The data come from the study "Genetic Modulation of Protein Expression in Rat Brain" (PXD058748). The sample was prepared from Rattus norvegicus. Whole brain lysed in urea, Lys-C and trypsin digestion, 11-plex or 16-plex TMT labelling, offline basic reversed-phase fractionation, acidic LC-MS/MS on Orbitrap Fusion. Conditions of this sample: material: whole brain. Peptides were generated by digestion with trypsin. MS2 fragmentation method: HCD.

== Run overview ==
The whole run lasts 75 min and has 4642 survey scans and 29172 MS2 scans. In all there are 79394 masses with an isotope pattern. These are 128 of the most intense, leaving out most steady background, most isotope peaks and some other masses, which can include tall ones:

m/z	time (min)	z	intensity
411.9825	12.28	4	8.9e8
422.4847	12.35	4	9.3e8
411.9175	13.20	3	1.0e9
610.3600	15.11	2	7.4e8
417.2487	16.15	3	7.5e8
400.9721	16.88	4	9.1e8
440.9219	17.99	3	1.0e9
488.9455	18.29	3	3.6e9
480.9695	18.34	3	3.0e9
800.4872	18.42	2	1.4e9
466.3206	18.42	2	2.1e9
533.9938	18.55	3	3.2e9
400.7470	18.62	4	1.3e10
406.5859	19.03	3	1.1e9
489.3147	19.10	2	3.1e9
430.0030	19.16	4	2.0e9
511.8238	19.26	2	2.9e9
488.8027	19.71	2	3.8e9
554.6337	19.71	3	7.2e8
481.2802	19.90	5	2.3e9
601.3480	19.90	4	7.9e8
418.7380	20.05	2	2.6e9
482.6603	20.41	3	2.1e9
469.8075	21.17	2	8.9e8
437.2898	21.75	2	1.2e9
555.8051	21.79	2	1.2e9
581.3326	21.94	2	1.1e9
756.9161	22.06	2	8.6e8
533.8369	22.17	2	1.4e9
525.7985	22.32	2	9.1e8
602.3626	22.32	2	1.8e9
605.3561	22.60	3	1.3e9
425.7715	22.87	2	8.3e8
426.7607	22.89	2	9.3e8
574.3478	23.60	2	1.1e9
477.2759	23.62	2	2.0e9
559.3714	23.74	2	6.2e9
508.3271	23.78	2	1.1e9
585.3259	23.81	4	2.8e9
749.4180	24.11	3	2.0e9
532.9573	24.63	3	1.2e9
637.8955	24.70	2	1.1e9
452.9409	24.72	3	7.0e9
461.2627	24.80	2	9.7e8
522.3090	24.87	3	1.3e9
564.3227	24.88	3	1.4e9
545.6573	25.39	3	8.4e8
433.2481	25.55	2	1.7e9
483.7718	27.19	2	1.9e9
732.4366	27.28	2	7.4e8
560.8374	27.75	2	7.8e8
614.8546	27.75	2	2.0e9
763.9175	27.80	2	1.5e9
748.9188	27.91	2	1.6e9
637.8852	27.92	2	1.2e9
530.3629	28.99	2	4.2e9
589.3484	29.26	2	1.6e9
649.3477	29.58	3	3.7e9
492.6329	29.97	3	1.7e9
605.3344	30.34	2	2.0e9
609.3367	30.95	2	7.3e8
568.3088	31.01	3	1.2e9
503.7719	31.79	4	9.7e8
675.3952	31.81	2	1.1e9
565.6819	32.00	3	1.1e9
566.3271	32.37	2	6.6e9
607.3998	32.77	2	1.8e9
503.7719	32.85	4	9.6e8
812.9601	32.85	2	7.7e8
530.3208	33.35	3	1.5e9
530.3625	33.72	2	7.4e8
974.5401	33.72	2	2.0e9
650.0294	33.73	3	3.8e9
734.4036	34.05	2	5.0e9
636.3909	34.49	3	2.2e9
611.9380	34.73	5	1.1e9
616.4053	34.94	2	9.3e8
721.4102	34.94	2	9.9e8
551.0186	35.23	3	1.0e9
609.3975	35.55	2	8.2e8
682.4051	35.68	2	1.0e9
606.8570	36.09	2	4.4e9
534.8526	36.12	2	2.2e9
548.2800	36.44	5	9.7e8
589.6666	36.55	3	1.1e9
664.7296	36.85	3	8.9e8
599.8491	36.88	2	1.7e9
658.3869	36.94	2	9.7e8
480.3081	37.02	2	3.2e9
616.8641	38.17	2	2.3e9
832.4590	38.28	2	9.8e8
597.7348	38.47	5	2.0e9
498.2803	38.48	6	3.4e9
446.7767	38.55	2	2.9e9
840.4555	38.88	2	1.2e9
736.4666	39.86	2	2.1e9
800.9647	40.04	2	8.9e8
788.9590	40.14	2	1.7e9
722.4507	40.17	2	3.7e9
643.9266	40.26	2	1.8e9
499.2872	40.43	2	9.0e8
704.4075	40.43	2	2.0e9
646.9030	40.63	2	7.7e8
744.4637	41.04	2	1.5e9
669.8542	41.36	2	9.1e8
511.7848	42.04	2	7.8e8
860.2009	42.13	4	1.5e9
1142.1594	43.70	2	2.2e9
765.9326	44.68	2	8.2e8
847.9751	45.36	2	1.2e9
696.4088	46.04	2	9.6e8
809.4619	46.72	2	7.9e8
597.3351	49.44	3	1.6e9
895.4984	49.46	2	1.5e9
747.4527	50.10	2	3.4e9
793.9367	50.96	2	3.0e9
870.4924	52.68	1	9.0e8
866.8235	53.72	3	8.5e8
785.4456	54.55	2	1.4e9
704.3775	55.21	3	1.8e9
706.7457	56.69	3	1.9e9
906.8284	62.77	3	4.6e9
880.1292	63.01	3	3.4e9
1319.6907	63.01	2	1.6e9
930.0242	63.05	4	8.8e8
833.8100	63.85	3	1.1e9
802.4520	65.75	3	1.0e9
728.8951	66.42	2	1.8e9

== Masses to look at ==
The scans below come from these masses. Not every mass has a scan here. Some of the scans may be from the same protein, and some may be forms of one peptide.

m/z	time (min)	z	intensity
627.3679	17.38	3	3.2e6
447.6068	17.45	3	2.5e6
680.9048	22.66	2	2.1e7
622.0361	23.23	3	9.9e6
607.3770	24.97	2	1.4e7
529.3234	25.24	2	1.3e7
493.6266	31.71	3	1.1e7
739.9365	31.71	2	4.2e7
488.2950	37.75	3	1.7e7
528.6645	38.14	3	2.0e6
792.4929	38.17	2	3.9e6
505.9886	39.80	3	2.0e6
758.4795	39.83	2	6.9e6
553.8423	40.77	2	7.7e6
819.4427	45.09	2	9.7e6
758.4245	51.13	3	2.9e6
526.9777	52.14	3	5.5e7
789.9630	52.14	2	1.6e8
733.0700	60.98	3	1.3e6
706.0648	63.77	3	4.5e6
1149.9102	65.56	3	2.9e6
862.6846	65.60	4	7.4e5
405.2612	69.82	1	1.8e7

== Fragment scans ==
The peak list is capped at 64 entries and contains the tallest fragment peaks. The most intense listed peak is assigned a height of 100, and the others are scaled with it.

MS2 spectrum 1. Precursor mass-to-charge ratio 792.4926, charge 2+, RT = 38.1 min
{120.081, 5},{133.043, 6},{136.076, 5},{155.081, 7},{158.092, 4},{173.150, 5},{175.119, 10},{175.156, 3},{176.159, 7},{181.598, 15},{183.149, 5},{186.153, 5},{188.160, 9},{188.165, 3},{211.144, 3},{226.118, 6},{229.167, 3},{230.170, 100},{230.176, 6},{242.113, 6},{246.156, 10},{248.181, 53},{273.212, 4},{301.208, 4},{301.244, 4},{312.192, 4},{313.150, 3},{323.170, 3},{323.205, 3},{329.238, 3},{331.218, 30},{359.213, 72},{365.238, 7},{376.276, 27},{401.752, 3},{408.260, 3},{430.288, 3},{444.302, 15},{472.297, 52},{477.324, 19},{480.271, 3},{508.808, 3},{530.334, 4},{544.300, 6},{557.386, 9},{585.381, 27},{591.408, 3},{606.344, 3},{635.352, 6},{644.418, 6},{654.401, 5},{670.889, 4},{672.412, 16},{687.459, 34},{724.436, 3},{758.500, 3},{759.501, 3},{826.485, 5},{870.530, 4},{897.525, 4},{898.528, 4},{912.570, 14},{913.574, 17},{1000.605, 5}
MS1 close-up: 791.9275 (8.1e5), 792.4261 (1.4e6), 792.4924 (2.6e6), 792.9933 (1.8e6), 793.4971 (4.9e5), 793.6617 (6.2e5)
Candidate: [TMT6plex]-ELLSPGAPLTK[TMT6plex]
Certainty: high
Source protein: Hyccin PI4KA lipid kinase complex subunit 2 (Hycc2, A0ABK0LQQ4)
Identified fragments: {"155.081": "internal-PG", "183.149": "internal-PL-28", "211.144": "internal-PL", "226.118": "internal-PGA", "230.170": "intact tag", "242.113": "internal-SPG", "312.192": "internal-PLT", "313.150": "internal-SPGA", "323.170": "internal-PGAP", "331.218": "a1", "359.213": "b1", "376.276": "y1", "408.260": "y6^2+", "444.302": "a2", "472.297": "b2", "477.324": "y2", "557.386": "a3", "585.381": "b3", "644.418": "a4", "654.401": "b4-18", "672.412": "b4", "687.459": "y4", "758.500": "y5", "826.485": "b6", "897.525": "b7", "898.528": "b7 iso1", "912.570": "y7"}

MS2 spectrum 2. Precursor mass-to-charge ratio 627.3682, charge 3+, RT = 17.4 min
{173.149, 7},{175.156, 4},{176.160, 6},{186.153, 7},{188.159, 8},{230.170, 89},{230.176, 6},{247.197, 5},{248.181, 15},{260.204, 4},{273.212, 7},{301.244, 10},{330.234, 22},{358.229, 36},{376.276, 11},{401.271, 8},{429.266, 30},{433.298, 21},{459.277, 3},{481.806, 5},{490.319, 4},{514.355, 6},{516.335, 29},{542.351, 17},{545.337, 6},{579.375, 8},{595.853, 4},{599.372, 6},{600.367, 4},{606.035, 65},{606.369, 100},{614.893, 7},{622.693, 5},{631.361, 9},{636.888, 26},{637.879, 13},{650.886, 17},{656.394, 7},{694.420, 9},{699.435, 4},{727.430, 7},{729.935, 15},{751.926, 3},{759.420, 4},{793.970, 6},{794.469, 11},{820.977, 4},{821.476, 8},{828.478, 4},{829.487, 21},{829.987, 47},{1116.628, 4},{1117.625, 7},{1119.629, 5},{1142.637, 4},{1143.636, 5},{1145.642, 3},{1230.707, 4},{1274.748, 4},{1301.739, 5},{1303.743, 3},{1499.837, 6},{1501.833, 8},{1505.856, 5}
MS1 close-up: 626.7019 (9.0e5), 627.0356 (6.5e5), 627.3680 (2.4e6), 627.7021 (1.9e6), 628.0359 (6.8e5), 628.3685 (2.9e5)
Candidate: [TMT6plex]-QALGGATK[TMT6plex]DM[Oxidation]GK[TMT6plex]
Certainty: high
Source protein: Complexin-1 (Cplx1, P63041) (or a close relative)
Identified fragments: {"230.170": "intact tag", "330.234": "a1", "358.229": "b1", "376.276": "y1", "401.271": "a2", "429.266": "b2", "433.298": "y2", "514.355": "a3", "516.335": "y3-64", "542.351": "b3", "599.372": "b4", "606.035": "p-64^3+", "606.369": "p-64^3+ iso1", "631.361": "y4-64", "650.886": "b9^2+", "656.394": "b5", "699.435": "a6", "727.430": "b6", "828.478": "b7", "1274.748": "y9-64"}

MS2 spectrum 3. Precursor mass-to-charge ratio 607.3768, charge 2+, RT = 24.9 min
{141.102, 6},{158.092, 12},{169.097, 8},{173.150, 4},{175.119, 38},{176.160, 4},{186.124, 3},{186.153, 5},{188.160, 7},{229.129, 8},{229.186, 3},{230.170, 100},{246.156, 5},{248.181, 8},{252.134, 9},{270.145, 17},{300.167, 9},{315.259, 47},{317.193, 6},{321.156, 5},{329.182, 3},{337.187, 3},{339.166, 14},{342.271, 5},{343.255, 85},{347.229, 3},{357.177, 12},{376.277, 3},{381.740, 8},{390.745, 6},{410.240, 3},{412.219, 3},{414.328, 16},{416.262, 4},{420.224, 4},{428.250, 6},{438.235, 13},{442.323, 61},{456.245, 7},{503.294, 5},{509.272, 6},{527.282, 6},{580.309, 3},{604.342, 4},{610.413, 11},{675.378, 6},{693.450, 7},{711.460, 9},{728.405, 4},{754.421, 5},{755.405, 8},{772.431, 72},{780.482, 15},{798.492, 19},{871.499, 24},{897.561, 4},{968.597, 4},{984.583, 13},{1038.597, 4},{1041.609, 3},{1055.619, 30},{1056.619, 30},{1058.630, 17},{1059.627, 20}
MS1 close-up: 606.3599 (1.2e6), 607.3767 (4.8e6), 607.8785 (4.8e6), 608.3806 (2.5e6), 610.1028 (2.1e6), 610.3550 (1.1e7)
Candidate: [TMT6plex]-LVPATSVAAR
Certainty: high
Source protein: Family with sequence similarity 98, member C (Fam98c, F1LQ27)
Identified fragments: {"141.102": "internal-PA-28", "158.092": "y1-17", "169.097": "internal-PA", "175.119": "y1", "229.129": "y2-17", "230.170": "intact tag", "246.156": "y2", "252.134": "internal-PAT-18", "270.145": "internal-PAT", "300.167": "y3-17", "315.259": "a1", "317.193": "y3", "329.182": "internal-SVAA", "343.255": "b1", "357.177": "internal-PATS", "414.328": "a2", "416.262": "y4", "442.323": "b2", "456.245": "internal-PATSV", "503.294": "y5", "527.282": "internal-PATSVA", "604.342": "y6", "610.413": "b4", "675.378": "y7", "693.450": "b5-18", "711.460": "b5", "754.421": "y8-18", "755.405": "y8-17", "772.431": "y8", "780.482": "b6-18", "798.492": "b6", "871.499": "y9", "897.561": "b7", "968.597": "b8"}

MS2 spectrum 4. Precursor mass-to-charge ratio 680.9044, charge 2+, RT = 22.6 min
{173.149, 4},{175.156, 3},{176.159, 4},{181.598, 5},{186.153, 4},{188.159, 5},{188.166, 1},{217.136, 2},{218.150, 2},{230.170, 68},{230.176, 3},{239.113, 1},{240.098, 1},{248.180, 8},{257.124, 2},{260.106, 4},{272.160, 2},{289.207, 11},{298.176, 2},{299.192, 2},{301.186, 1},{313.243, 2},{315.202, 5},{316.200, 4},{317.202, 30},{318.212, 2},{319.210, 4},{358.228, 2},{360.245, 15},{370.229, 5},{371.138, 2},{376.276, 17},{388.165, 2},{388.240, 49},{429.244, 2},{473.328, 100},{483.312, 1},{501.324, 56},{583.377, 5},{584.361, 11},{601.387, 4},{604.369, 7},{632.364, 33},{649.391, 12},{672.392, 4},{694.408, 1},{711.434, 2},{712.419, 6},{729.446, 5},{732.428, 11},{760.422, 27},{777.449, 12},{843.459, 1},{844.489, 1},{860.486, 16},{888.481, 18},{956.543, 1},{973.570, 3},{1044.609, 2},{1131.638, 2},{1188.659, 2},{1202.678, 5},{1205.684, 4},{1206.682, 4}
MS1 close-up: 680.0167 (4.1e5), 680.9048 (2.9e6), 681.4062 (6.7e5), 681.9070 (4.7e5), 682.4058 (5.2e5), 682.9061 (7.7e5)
Candidate: [TMT6plex]-SALMQQPK[TMT6plex]
Certainty: high
Source protein: Peptidylglycine alpha-amidating monooxygenase (Pam, P14925)
Identified fragments: {"230.170": "intact tag", "257.124": "internal-QQ", "260.106": "internal-MQ", "289.207": "a1", "317.202": "b1", "360.245": "a2", "370.229": "b2-18", "376.276": "y1", "388.165": "internal-MQQ", "388.240": "b2", "473.328": "y2", "483.312": "b3-18", "501.324": "b3", "583.377": "y3-18", "584.361": "y3-17", "601.387": "y3", "604.369": "a4", "632.364": "b4", "672.392": "p-17^2+", "711.434": "y4-18", "712.419": "y4-17", "729.446": "y4", "732.428": "a5", "760.422": "b5", "843.459": "y5-17", "860.486": "y5", "888.481": "b6", "956.543": "y6-17", "973.570": "y6", "1044.609": "y7"}

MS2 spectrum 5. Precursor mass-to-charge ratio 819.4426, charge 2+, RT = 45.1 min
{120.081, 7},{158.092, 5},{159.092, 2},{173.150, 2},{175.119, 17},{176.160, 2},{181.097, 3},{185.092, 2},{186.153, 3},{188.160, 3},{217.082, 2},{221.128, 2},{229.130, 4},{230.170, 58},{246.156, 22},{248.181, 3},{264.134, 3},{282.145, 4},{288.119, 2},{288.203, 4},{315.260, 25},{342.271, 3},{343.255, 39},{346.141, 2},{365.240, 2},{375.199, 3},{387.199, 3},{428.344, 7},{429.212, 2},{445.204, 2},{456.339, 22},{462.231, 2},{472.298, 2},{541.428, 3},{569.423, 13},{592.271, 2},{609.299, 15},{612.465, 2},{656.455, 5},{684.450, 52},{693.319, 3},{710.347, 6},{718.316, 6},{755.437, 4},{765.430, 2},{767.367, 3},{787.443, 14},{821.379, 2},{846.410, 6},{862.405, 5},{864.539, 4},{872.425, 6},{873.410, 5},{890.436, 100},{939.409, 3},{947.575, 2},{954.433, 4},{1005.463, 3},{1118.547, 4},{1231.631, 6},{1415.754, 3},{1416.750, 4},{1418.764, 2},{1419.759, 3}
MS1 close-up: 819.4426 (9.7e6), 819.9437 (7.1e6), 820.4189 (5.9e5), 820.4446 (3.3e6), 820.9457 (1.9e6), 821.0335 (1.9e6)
Candidate: [TMT6plex]-IILDPM[Oxidation]TFSEAR
Certainty: high
Source protein: Catenin alpha-2 (Ctnna2, A0ABK0LFY4)
Identified fragments: {"120.081": "imm. F", "158.092": "y1-17", "175.119": "y1", "217.082": "internal-SE", "229.130": "y2-17", "230.170": "intact tag", "246.156": "y2", "288.119": "internal-SEA", "315.260": "a1", "343.255": "b1", "346.141": "internal-PM[Oxidation]T", "375.199": "y3", "428.344": "a2", "445.204": "y4-17", "456.339": "b2", "462.231": "y4", "541.428": "a3", "569.423": "b3", "592.271": "y5-17", "609.299": "y5", "656.455": "a4", "684.450": "b4", "693.319": "y6-17", "710.347": "y6", "787.443": "p-64^2+", "864.539": "b6-64", "890.436": "y8-64", "954.433": "y8", "1005.463": "y9-64", "1118.547": "y10-64", "1231.631": "y11-64"}

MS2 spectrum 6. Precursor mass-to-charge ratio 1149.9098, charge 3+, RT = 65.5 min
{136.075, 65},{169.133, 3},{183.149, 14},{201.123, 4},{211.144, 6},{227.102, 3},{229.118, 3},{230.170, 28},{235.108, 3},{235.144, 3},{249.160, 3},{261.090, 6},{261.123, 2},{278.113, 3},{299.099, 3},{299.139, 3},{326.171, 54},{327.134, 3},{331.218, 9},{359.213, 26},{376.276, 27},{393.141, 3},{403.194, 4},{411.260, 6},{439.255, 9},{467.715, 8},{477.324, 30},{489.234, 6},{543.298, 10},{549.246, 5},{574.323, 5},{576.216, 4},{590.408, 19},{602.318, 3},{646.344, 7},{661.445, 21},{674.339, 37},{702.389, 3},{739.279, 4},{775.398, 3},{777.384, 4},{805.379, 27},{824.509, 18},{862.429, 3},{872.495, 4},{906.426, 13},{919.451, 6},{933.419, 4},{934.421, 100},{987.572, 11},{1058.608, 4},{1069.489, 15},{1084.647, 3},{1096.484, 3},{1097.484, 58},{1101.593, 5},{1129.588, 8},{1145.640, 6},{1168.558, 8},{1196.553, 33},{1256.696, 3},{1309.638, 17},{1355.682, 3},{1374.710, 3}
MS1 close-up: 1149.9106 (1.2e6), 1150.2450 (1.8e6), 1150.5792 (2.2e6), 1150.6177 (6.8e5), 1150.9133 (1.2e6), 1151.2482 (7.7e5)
Candidate: [TMT6plex]-EPSMMEYVLYPLDLYNDSAYYALTK[TMT6plex]
Certainty: high
Source protein: a variant or close relative of Cytoplasmic FMR1-interacting protein (Cyfip1, A0ABK0LKV3)
Identified fragments: {"136.075": "imm. Y", "183.149": "internal-PL-28", "201.123": "internal-LD-28", "211.144": "internal-PL", "229.118": "internal-LD", "230.170": "intact tag", "235.108": "internal-AY", "261.090": "internal-ME", "261.123": "internal-YP", "278.113": "internal-YN", "299.139": "internal-YY-28", "326.171": "internal-PLD", "327.134": "internal-YY", "331.218": "a1", "359.213": "b1", "376.276": "y1", "393.141": "internal-YND", "439.255": "internal-PLDL", "477.324": "y2", "489.234": "internal-YPLD", "543.298": "b3", "576.216": "internal-PSMME", "590.408": "y3", "602.318": "internal-PLDLY", "646.344": "a4", "661.445": "y4", "674.339": "b4", "739.279": "internal-PSMMEY", "777.384": "a5", "805.379": "b5", "824.509": "y5", "906.426": "a6", "934.421": "b6", "987.572": "y6", "1058.608": "y7", "1069.489": "a7", "1097.484": "b7", "1145.640": "y8", "1168.558": "a8", "1196.553": "b8", "1309.638": "b9", "1374.710": "y10"}

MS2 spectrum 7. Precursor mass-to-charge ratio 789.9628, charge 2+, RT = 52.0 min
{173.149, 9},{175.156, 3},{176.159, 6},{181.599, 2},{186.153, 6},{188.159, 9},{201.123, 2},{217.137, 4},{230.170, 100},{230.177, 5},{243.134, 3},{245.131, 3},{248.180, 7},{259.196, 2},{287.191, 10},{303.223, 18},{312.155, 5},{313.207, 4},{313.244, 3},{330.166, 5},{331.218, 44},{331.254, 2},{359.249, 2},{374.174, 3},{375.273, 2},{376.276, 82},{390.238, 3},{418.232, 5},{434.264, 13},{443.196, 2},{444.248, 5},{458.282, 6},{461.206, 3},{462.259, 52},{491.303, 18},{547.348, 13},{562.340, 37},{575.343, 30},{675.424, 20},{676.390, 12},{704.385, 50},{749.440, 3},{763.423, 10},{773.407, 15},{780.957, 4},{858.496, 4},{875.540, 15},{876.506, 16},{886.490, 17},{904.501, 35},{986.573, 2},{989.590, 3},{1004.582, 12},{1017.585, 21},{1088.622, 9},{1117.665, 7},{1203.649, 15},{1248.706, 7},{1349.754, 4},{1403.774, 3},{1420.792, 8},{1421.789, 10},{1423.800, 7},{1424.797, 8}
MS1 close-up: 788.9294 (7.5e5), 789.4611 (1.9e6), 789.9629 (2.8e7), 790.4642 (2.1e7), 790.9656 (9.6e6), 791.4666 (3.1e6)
Candidate: [TMT6plex]-TMLESLIADK[TMT6plex]
Certainty: high
Source protein: Cytoplasmic FMR1-interacting protein (Cyfip1, A0ABK0LKV3)
Identified fragments: {"201.123": "internal-SL", "217.137": "internal-ML-28", "230.170": "intact tag", "243.134": "internal-LE", "245.131": "internal-ML", "303.223": "a1", "312.155": "internal-LES-18", "330.166": "internal-LES", "331.218": "b1", "359.249": "y1-17", "374.174": "internal-MLE", "376.276": "y1", "434.264": "a2", "444.248": "b2-18", "461.206": "internal-MLES", "462.259": "b2", "491.303": "y2", "547.348": "a3", "562.340": "y3", "575.343": "b3", "675.424": "y4", "676.390": "a4", "704.385": "b4", "773.407": "b5-18", "780.957": "p-18^2+", "875.540": "y6", "876.506": "a6", "886.490": "b6-18", "904.501": "b6", "986.573": "y7-18", "989.590": "a7", "1004.582": "y7", "1017.585": "b7", "1088.622": "b8", "1117.665": "y8", "1203.649": "b9", "1248.706": "y9"}

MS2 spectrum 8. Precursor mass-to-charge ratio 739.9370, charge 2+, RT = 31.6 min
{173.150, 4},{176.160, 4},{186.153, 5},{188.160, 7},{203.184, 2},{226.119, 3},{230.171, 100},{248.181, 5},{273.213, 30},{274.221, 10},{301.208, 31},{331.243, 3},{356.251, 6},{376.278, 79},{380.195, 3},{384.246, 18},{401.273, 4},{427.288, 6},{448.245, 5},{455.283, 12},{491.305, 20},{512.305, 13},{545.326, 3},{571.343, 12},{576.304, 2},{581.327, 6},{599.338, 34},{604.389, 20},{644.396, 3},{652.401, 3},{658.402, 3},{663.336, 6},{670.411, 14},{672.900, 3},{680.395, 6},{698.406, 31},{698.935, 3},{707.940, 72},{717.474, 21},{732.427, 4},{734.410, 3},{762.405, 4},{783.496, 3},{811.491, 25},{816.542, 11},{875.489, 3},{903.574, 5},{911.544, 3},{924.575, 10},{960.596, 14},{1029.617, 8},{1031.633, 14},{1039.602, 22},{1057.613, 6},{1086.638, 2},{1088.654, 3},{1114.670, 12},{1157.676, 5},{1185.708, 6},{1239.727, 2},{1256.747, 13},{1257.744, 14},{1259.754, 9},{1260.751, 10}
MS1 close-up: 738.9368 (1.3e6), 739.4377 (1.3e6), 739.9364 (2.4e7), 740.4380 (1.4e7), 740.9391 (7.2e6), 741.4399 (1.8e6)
Candidate: [TMT6plex]-AM[Oxidation]AGSVLLDK[TMT6plex]
Certainty: high
Source protein: a variant or close relative of Cytoplasmic FMR1-interacting protein (Cyfip1, A0ABK0LKV3)
Identified fragments: {"230.171": "intact tag", "273.213": "a1", "301.208": "b1", "376.278": "y1", "384.246": "b2-64", "448.245": "b2", "455.283": "b3-64", "491.305": "y2", "512.305": "b4-64", "576.304": "b4", "581.327": "y9-17^2+", "599.338": "b5-64", "604.389": "y3", "663.336": "b5", "698.406": "b6-64", "707.940": "p-64^2+", "717.474": "y4", "734.410": "a6", "762.405": "b6", "811.491": "b7-64", "816.542": "y5", "875.489": "b7", "903.574": "y6", "924.575": "b8-64", "960.596": "y7", "1031.633": "y8", "1039.602": "b9-64", "1114.670": "y9-64"}

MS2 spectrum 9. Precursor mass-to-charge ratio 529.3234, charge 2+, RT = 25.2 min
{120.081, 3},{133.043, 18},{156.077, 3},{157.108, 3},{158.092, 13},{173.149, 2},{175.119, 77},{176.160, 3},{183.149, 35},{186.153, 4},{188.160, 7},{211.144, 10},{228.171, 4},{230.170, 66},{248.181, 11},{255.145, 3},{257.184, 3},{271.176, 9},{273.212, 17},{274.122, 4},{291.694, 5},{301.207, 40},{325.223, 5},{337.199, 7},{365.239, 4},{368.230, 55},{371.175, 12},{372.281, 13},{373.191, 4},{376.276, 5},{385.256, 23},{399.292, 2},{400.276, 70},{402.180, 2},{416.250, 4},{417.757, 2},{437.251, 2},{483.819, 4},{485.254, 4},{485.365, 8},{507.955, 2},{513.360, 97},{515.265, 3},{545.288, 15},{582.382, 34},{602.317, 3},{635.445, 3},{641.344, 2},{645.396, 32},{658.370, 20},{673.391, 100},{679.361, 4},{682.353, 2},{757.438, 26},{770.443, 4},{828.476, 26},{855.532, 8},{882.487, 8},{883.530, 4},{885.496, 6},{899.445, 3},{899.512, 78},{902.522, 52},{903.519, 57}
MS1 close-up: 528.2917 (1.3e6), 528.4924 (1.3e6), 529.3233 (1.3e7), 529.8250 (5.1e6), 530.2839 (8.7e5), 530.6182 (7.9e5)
Candidate: [TMT6plex]-AVLC[Carbamidomethyl]PIR
Certainty: high
Source protein: Family with sequence similarity 98, member C (Fam98c, F1LQ27)
Identified fragments: {"133.043": "imm. C(cam)", "157.108": "y1-18", "158.092": "y1-17", "175.119": "y1", "183.149": "internal-PI-28", "211.144": "internal-PI", "230.170": "intact tag", "271.176": "y2-17", "273.212": "a1", "274.122": "internal-LC[Carbamidomethyl]", "301.207": "b1", "368.230": "y3-17", "371.175": "internal-LC[Carbamidomethyl]P", "372.281": "a2", "373.191": "internal-VLC[Carbamidomethyl]", "385.256": "y3", "400.276": "b2", "485.365": "a3", "513.360": "b3", "545.288": "y4", "641.344": "y5-17", "645.396": "a4", "658.370": "y5", "673.391": "b4", "757.438": "y6", "770.443": "b5", "855.532": "a6", "883.530": "b6"}

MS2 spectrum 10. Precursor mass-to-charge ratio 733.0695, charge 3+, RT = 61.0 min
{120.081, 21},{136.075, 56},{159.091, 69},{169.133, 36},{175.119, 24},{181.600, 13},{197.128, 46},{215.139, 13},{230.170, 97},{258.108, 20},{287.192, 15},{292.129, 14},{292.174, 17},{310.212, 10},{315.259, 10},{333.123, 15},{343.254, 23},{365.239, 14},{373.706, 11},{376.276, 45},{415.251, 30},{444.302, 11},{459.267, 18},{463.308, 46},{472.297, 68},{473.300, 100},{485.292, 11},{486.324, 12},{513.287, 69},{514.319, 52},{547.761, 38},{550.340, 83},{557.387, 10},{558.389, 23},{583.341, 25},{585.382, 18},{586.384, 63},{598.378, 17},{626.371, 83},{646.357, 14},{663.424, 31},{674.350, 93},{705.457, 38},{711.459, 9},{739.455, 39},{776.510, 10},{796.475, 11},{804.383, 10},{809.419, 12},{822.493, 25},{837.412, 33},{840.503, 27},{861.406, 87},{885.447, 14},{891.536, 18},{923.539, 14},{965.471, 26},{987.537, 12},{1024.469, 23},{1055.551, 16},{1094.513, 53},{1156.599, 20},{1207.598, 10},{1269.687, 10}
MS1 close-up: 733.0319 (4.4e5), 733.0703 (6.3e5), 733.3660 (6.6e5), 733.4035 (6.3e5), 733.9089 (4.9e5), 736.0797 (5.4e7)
Candidate: [TMT6plex]-GQVC[Carbamidomethyl]YQELVDLISSK[TMT6plex]
Certainty: high
Source protein: Rhomboid-related protein 1 (Rhbdl1, G3V8M7)
Identified fragments: {"136.075": "imm. Y", "230.170": "intact tag", "287.192": "b1", "376.276": "y1", "415.251": "b2", "463.308": "y2", "486.324": "a3", "514.319": "b3", "550.340": "y3", "646.357": "a4", "663.424": "y4", "674.350": "b4", "776.510": "y5", "809.419": "a5", "837.412": "b5", "891.536": "y6", "965.471": "b6", "1094.513": "b7", "1207.598": "b8"}

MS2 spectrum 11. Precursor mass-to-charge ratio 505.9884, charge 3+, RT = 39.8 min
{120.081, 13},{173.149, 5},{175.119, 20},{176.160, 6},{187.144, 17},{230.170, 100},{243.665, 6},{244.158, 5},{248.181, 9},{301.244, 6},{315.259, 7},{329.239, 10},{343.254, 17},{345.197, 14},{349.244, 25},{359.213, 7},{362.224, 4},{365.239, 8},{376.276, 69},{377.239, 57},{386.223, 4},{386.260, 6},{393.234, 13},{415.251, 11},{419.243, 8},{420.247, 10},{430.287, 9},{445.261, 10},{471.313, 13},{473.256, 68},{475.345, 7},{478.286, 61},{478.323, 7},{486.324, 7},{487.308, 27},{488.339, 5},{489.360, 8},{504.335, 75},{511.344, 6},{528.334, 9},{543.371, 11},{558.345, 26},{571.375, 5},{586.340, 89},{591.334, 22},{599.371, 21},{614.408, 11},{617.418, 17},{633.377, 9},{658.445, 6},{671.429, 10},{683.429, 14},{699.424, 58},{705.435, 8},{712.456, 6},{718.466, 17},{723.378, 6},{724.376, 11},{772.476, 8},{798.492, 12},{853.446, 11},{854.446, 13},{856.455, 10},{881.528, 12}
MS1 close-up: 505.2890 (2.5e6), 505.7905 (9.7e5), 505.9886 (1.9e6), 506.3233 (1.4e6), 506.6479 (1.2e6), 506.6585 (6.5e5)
Candidate: [TMT6plex]-DQLLVTIQK[TMT6plex]
Certainty: high
Source protein: Transient receptor potential cation channel subfamily M member 3 (Trpm3, A0A8I6ALW5)
Identified fragments: {"230.170": "intact tag", "244.158": "y2-17^2+", "345.197": "b1", "376.276": "y1", "445.261": "a2", "473.256": "b2", "486.324": "y2-18", "487.308": "y2-17", "504.335": "y2", "558.345": "a3", "586.340": "b3", "617.418": "y3", "671.429": "a4", "699.424": "b4", "718.466": "y4", "798.492": "b5", "881.528": "b6-18"}

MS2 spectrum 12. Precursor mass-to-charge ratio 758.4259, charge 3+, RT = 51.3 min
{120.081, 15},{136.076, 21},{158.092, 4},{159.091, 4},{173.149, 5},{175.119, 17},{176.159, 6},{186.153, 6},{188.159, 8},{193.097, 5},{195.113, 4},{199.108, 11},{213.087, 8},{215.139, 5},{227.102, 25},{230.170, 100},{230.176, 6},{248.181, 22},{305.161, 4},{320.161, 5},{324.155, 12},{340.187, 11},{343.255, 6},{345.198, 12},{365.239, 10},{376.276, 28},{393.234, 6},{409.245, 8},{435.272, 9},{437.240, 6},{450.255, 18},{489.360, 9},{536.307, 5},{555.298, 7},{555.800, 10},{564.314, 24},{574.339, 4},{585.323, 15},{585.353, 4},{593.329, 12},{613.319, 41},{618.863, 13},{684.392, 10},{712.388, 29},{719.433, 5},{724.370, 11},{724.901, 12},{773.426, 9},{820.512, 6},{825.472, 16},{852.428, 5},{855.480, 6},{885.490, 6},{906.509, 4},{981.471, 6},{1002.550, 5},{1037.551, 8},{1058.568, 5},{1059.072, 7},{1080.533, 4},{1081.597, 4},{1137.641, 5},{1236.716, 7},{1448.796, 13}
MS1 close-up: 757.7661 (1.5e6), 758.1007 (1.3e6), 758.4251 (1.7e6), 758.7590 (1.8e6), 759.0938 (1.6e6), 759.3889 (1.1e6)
Candidate: [TMT6plex]-YGYVLPDVTK[TMT6plex]DELFR
Certainty: high
Source protein: Large ribosomal subunit protein uL15m (Mrpl15, A6JFJ5)
Identified fragments: {"120.081": "imm. F", "136.076": "imm. Y", "158.092": "y1-17", "175.119": "y1", "230.170": "intact tag", "305.161": "y2-17", "320.161": "internal-GYV", "365.239": "a1", "393.234": "b1", "435.272": "y3", "450.255": "b2", "564.314": "y4", "574.339": "internal-TK[TMT6plex]D", "585.323": "a3", "613.319": "b3", "618.863": "y8^2+", "684.392": "a4", "712.388": "b4", "724.901": "y10^2+", "825.472": "b5", "855.480": "b11^2+", "885.490": "internal-PDVTK[TMT6plex]D", "1037.551": "b7", "1137.641": "y7", "1236.716": "y8", "1448.796": "y10"}

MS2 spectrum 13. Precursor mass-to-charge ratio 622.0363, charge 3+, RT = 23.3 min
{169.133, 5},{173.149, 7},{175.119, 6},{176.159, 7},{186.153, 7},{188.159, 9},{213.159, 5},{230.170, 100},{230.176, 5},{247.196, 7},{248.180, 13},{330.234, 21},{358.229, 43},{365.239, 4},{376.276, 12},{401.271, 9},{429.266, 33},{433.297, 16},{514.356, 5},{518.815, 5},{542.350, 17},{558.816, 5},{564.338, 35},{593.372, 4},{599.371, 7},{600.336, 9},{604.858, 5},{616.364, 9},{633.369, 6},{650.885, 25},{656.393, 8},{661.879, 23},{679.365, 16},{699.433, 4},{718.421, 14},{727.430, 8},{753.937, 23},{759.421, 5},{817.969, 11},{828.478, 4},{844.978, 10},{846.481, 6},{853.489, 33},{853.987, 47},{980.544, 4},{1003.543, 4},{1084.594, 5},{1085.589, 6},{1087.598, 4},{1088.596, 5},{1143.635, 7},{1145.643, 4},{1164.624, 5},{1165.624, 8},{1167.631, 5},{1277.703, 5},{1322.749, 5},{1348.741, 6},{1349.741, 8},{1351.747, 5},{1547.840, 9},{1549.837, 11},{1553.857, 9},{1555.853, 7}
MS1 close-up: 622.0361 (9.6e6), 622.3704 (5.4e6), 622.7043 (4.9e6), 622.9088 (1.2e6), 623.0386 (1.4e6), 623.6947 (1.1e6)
Relative to scan 2, this peptide measures about 16.00 Da lighter. Shared peaks include scan 2's b3, b4, b5, b6, b7, b9^2+, y1 and y2.
Candidate: [TMT6plex]-QALGGATK[TMT6plex]DMGK[TMT6plex]
Certainty: high
Source protein: Complexin-1 (Cplx1, P63041) (or a close relative)
Identified fragments: {"230.170": "intact tag", "330.234": "a1", "358.229": "b1", "376.276": "y1", "401.271": "a2", "429.266": "b2", "433.297": "y2", "514.356": "a3", "518.815": "y5^2+", "542.350": "b3", "564.338": "y3", "593.372": "b8^2+", "599.371": "b4", "604.858": "y7^2+", "616.364": "p-17^3+", "633.369": "y8^2+", "650.885": "b9^2+", "656.393": "b5", "661.879": "y9^2+", "679.365": "y4", "699.433": "a6", "718.421": "y10^2+", "727.430": "b6", "753.937": "y11^2+", "828.478": "b7", "1322.749": "y9"}

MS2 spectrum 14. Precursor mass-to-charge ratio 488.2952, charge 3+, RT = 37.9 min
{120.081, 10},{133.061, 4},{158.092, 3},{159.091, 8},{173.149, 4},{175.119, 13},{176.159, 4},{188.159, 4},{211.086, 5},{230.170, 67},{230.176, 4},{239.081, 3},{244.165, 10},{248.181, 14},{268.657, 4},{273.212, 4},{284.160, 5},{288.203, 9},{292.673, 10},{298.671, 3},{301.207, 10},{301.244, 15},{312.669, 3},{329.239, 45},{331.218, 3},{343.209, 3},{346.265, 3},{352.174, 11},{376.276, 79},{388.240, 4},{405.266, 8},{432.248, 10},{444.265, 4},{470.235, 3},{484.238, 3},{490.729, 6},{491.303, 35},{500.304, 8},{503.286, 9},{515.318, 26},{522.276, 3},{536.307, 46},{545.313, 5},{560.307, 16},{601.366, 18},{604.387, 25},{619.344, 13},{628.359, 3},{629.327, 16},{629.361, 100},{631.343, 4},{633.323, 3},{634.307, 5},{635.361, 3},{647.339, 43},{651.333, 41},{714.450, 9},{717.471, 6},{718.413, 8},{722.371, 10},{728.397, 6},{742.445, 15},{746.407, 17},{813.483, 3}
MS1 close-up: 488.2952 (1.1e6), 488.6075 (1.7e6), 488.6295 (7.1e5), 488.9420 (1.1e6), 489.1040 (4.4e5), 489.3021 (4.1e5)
Against scan 8, this peptide measures about 16.00 Da lighter. The peaks in common include scan 8's b1, y1, y2, y3 and y4. Shifted by that mass: scan 8's b2 to 432.248, b4 to 560.307, b5 to 647.339, b6 to 746.407.
Candidate: [TMT6plex]-AMAGSVLLDK[TMT6plex]
Certainty: high
Source protein: a variant or close relative of Cytoplasmic FMR1-interacting protein (Cyfip1, A0ABK0LKV3)
Identified fragments: {"230.170": "intact tag", "273.212": "a1", "301.207": "b1", "376.276": "y1", "432.248": "b2", "491.303": "y2", "503.286": "b3", "560.307": "b4", "604.387": "y3", "619.344": "a5", "629.327": "b5-18", "647.339": "b5", "717.471": "y4", "718.413": "a6", "728.397": "b6-18", "746.407": "b6"}

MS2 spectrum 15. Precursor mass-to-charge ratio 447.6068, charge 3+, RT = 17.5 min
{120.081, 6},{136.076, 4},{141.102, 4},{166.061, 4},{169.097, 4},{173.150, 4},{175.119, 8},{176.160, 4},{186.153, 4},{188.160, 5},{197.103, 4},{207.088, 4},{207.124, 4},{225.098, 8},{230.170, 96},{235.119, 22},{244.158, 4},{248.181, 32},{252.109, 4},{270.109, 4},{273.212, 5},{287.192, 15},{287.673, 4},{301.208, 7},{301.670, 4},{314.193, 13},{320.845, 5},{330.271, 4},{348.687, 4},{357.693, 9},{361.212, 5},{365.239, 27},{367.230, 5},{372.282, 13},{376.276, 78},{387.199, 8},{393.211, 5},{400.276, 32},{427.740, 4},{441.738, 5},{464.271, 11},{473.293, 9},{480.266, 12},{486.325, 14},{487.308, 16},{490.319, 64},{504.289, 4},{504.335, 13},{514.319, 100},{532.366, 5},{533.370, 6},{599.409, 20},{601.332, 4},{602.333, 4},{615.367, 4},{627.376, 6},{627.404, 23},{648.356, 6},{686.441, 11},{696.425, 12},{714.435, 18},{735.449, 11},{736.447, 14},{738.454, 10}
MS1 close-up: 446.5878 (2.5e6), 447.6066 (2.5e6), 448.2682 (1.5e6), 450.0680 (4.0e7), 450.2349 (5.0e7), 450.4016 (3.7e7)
Candidate: [TMT6plex]-GLNLSHNK[TMT6plex]
Certainty: fairly high
Source protein: PH domain leucine-rich repeat-containing protein phosphatase 2 (Phlpp2, D4A254)
Identified fragments: {"197.103": "internal-SH-28", "207.088": "internal-SH-18", "225.098": "internal-SH", "230.170": "intact tag", "252.109": "internal-HN", "287.192": "b1", "314.193": "y3^2+", "372.282": "a2", "376.276": "y1", "400.276": "b2", "473.293": "y2-17", "486.325": "a3", "490.319": "y2", "514.319": "b3", "599.409": "a4", "627.376": "y3", "627.404": "b4", "686.441": "a5", "696.425": "b5-18", "714.435": "b5"}

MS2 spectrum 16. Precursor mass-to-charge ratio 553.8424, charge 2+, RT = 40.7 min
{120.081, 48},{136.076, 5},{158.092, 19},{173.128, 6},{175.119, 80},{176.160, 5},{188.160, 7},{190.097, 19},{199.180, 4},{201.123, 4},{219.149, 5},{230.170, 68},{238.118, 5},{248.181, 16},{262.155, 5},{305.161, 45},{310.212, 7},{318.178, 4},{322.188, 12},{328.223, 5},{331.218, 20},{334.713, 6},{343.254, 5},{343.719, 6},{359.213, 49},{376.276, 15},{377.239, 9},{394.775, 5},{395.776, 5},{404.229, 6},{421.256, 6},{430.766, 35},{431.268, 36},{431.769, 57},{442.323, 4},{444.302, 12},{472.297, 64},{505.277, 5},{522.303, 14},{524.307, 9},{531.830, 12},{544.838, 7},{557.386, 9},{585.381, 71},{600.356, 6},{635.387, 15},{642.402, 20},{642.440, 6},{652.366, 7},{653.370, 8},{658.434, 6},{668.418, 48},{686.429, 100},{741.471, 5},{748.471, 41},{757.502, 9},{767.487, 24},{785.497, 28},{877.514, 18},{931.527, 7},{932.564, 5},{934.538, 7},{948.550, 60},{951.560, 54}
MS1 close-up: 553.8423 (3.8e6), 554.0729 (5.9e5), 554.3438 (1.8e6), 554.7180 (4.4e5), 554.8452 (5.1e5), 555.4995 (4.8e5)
Candidate: [TMT6plex]-ELITVFR
Certainty: high
Source protein: Transient receptor potential cation channel subfamily M member 3 (Trpm3, A0A8I6ALW5)
Identified fragments: {"120.081": "imm. F", "158.092": "y1-17", "173.128": "internal-TV-28", "175.119": "y1", "201.123": "internal-TV", "230.170": "intact tag", "305.161": "y2-17", "310.212": "internal-LIT-18", "322.188": "y2", "328.223": "internal-LIT", "331.218": "a1", "359.213": "b1", "404.229": "y3-17", "421.256": "y3", "444.302": "a2", "472.297": "b2", "505.277": "y4-17", "522.303": "y4", "544.838": "p-18^2+", "557.386": "a3", "585.381": "b3", "635.387": "y5", "658.434": "a4", "668.418": "b4-18", "686.429": "b4", "748.471": "y6", "757.502": "a5", "767.487": "b5-18", "785.497": "b5", "932.564": "b6"}

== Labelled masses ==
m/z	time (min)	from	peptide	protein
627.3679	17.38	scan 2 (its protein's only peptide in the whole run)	[TMT6plex]-QALGGATK[TMT6plex]DM[Oxidation]GK[TMT6plex]	Cplx1 (or a close relative) (rests on one peptide)
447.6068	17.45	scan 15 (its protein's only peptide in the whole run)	[TMT6plex]-GLNLSHNK[TMT6plex]	Phlpp2 (rests on one peptide)
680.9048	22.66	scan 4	[TMT6plex]-SALMQQPK[TMT6plex]	Pam
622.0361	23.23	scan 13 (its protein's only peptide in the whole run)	[TMT6plex]-QALGGATK[TMT6plex]DMGK[TMT6plex]	Cplx1 (or a close relative) (rests on one peptide)
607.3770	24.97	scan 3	[TMT6plex]-LVPATSVAAR	Fam98c
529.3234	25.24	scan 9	[TMT6plex]-AVLC[Carbamidomethyl]PIR	Fam98c
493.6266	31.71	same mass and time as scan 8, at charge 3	[TMT6plex]-AM[Oxidation]AGSVLLDK[TMT6plex]	a variant or close relative of Cyfip1
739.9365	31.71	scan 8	[TMT6plex]-AM[Oxidation]AGSVLLDK[TMT6plex]	a variant or close relative of Cyfip1
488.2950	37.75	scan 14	[TMT6plex]-AMAGSVLLDK[TMT6plex]	a variant or close relative of Cyfip1
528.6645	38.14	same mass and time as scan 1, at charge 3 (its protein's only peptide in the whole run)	[TMT6plex]-ELLSPGAPLTK[TMT6plex]	Hycc2 (rests on one peptide)
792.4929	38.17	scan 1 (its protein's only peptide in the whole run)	[TMT6plex]-ELLSPGAPLTK[TMT6plex]	Hycc2 (rests on one peptide)
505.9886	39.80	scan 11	[TMT6plex]-DQLLVTIQK[TMT6plex]	Trpm3
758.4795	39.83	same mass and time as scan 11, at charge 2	[TMT6plex]-DQLLVTIQK[TMT6plex]	Trpm3
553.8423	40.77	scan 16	[TMT6plex]-ELITVFR	Trpm3
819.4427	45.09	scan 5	[TMT6plex]-IILDPM[Oxidation]TFSEAR	Ctnna2
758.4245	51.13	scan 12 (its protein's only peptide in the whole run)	[TMT6plex]-YGYVLPDVTK[TMT6plex]DELFR	Mrpl15 (rests on one peptide)
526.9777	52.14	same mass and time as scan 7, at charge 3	[TMT6plex]-TMLESLIADK[TMT6plex]	Cyfip1
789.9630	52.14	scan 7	[TMT6plex]-TMLESLIADK[TMT6plex]	Cyfip1
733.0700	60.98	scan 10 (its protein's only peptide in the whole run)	[TMT6plex]-GQVC[Carbamidomethyl]YQELVDLISSK[TMT6plex]	Rhbdl1 (rests on one peptide)
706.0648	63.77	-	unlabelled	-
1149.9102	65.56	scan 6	[TMT6plex]-EPSMMEYVLYPLDLYNDSAYYALTK[TMT6plex]	a variant or close relative of Cyfip1
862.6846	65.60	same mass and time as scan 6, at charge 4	[TMT6plex]-EPSMMEYVLYPLDLYNDSAYYALTK[TMT6plex]	a variant or close relative of Cyfip1
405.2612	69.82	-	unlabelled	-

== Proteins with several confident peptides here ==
- Scans 3 and 9: 2 peptides of Family with sequence similarity 98, member C (Fam98c, F1LQ27). These scans cover residues 249-255 and 279-288 of its 344 residues.
- Scans 6, 7, 8 and 14: 3 peptides of Cytoplasmic FMR1-interacting protein (Cyfip1, A0ABK0LKV3) or of its close relatives.
- Scans 11 and 16: 2 peptides of Transient receptor potential cation channel subfamily M member 3 (Trpm3, A0A8I6ALW5). These scans cover residues 416-424 and 448-454 of its 1744 residues.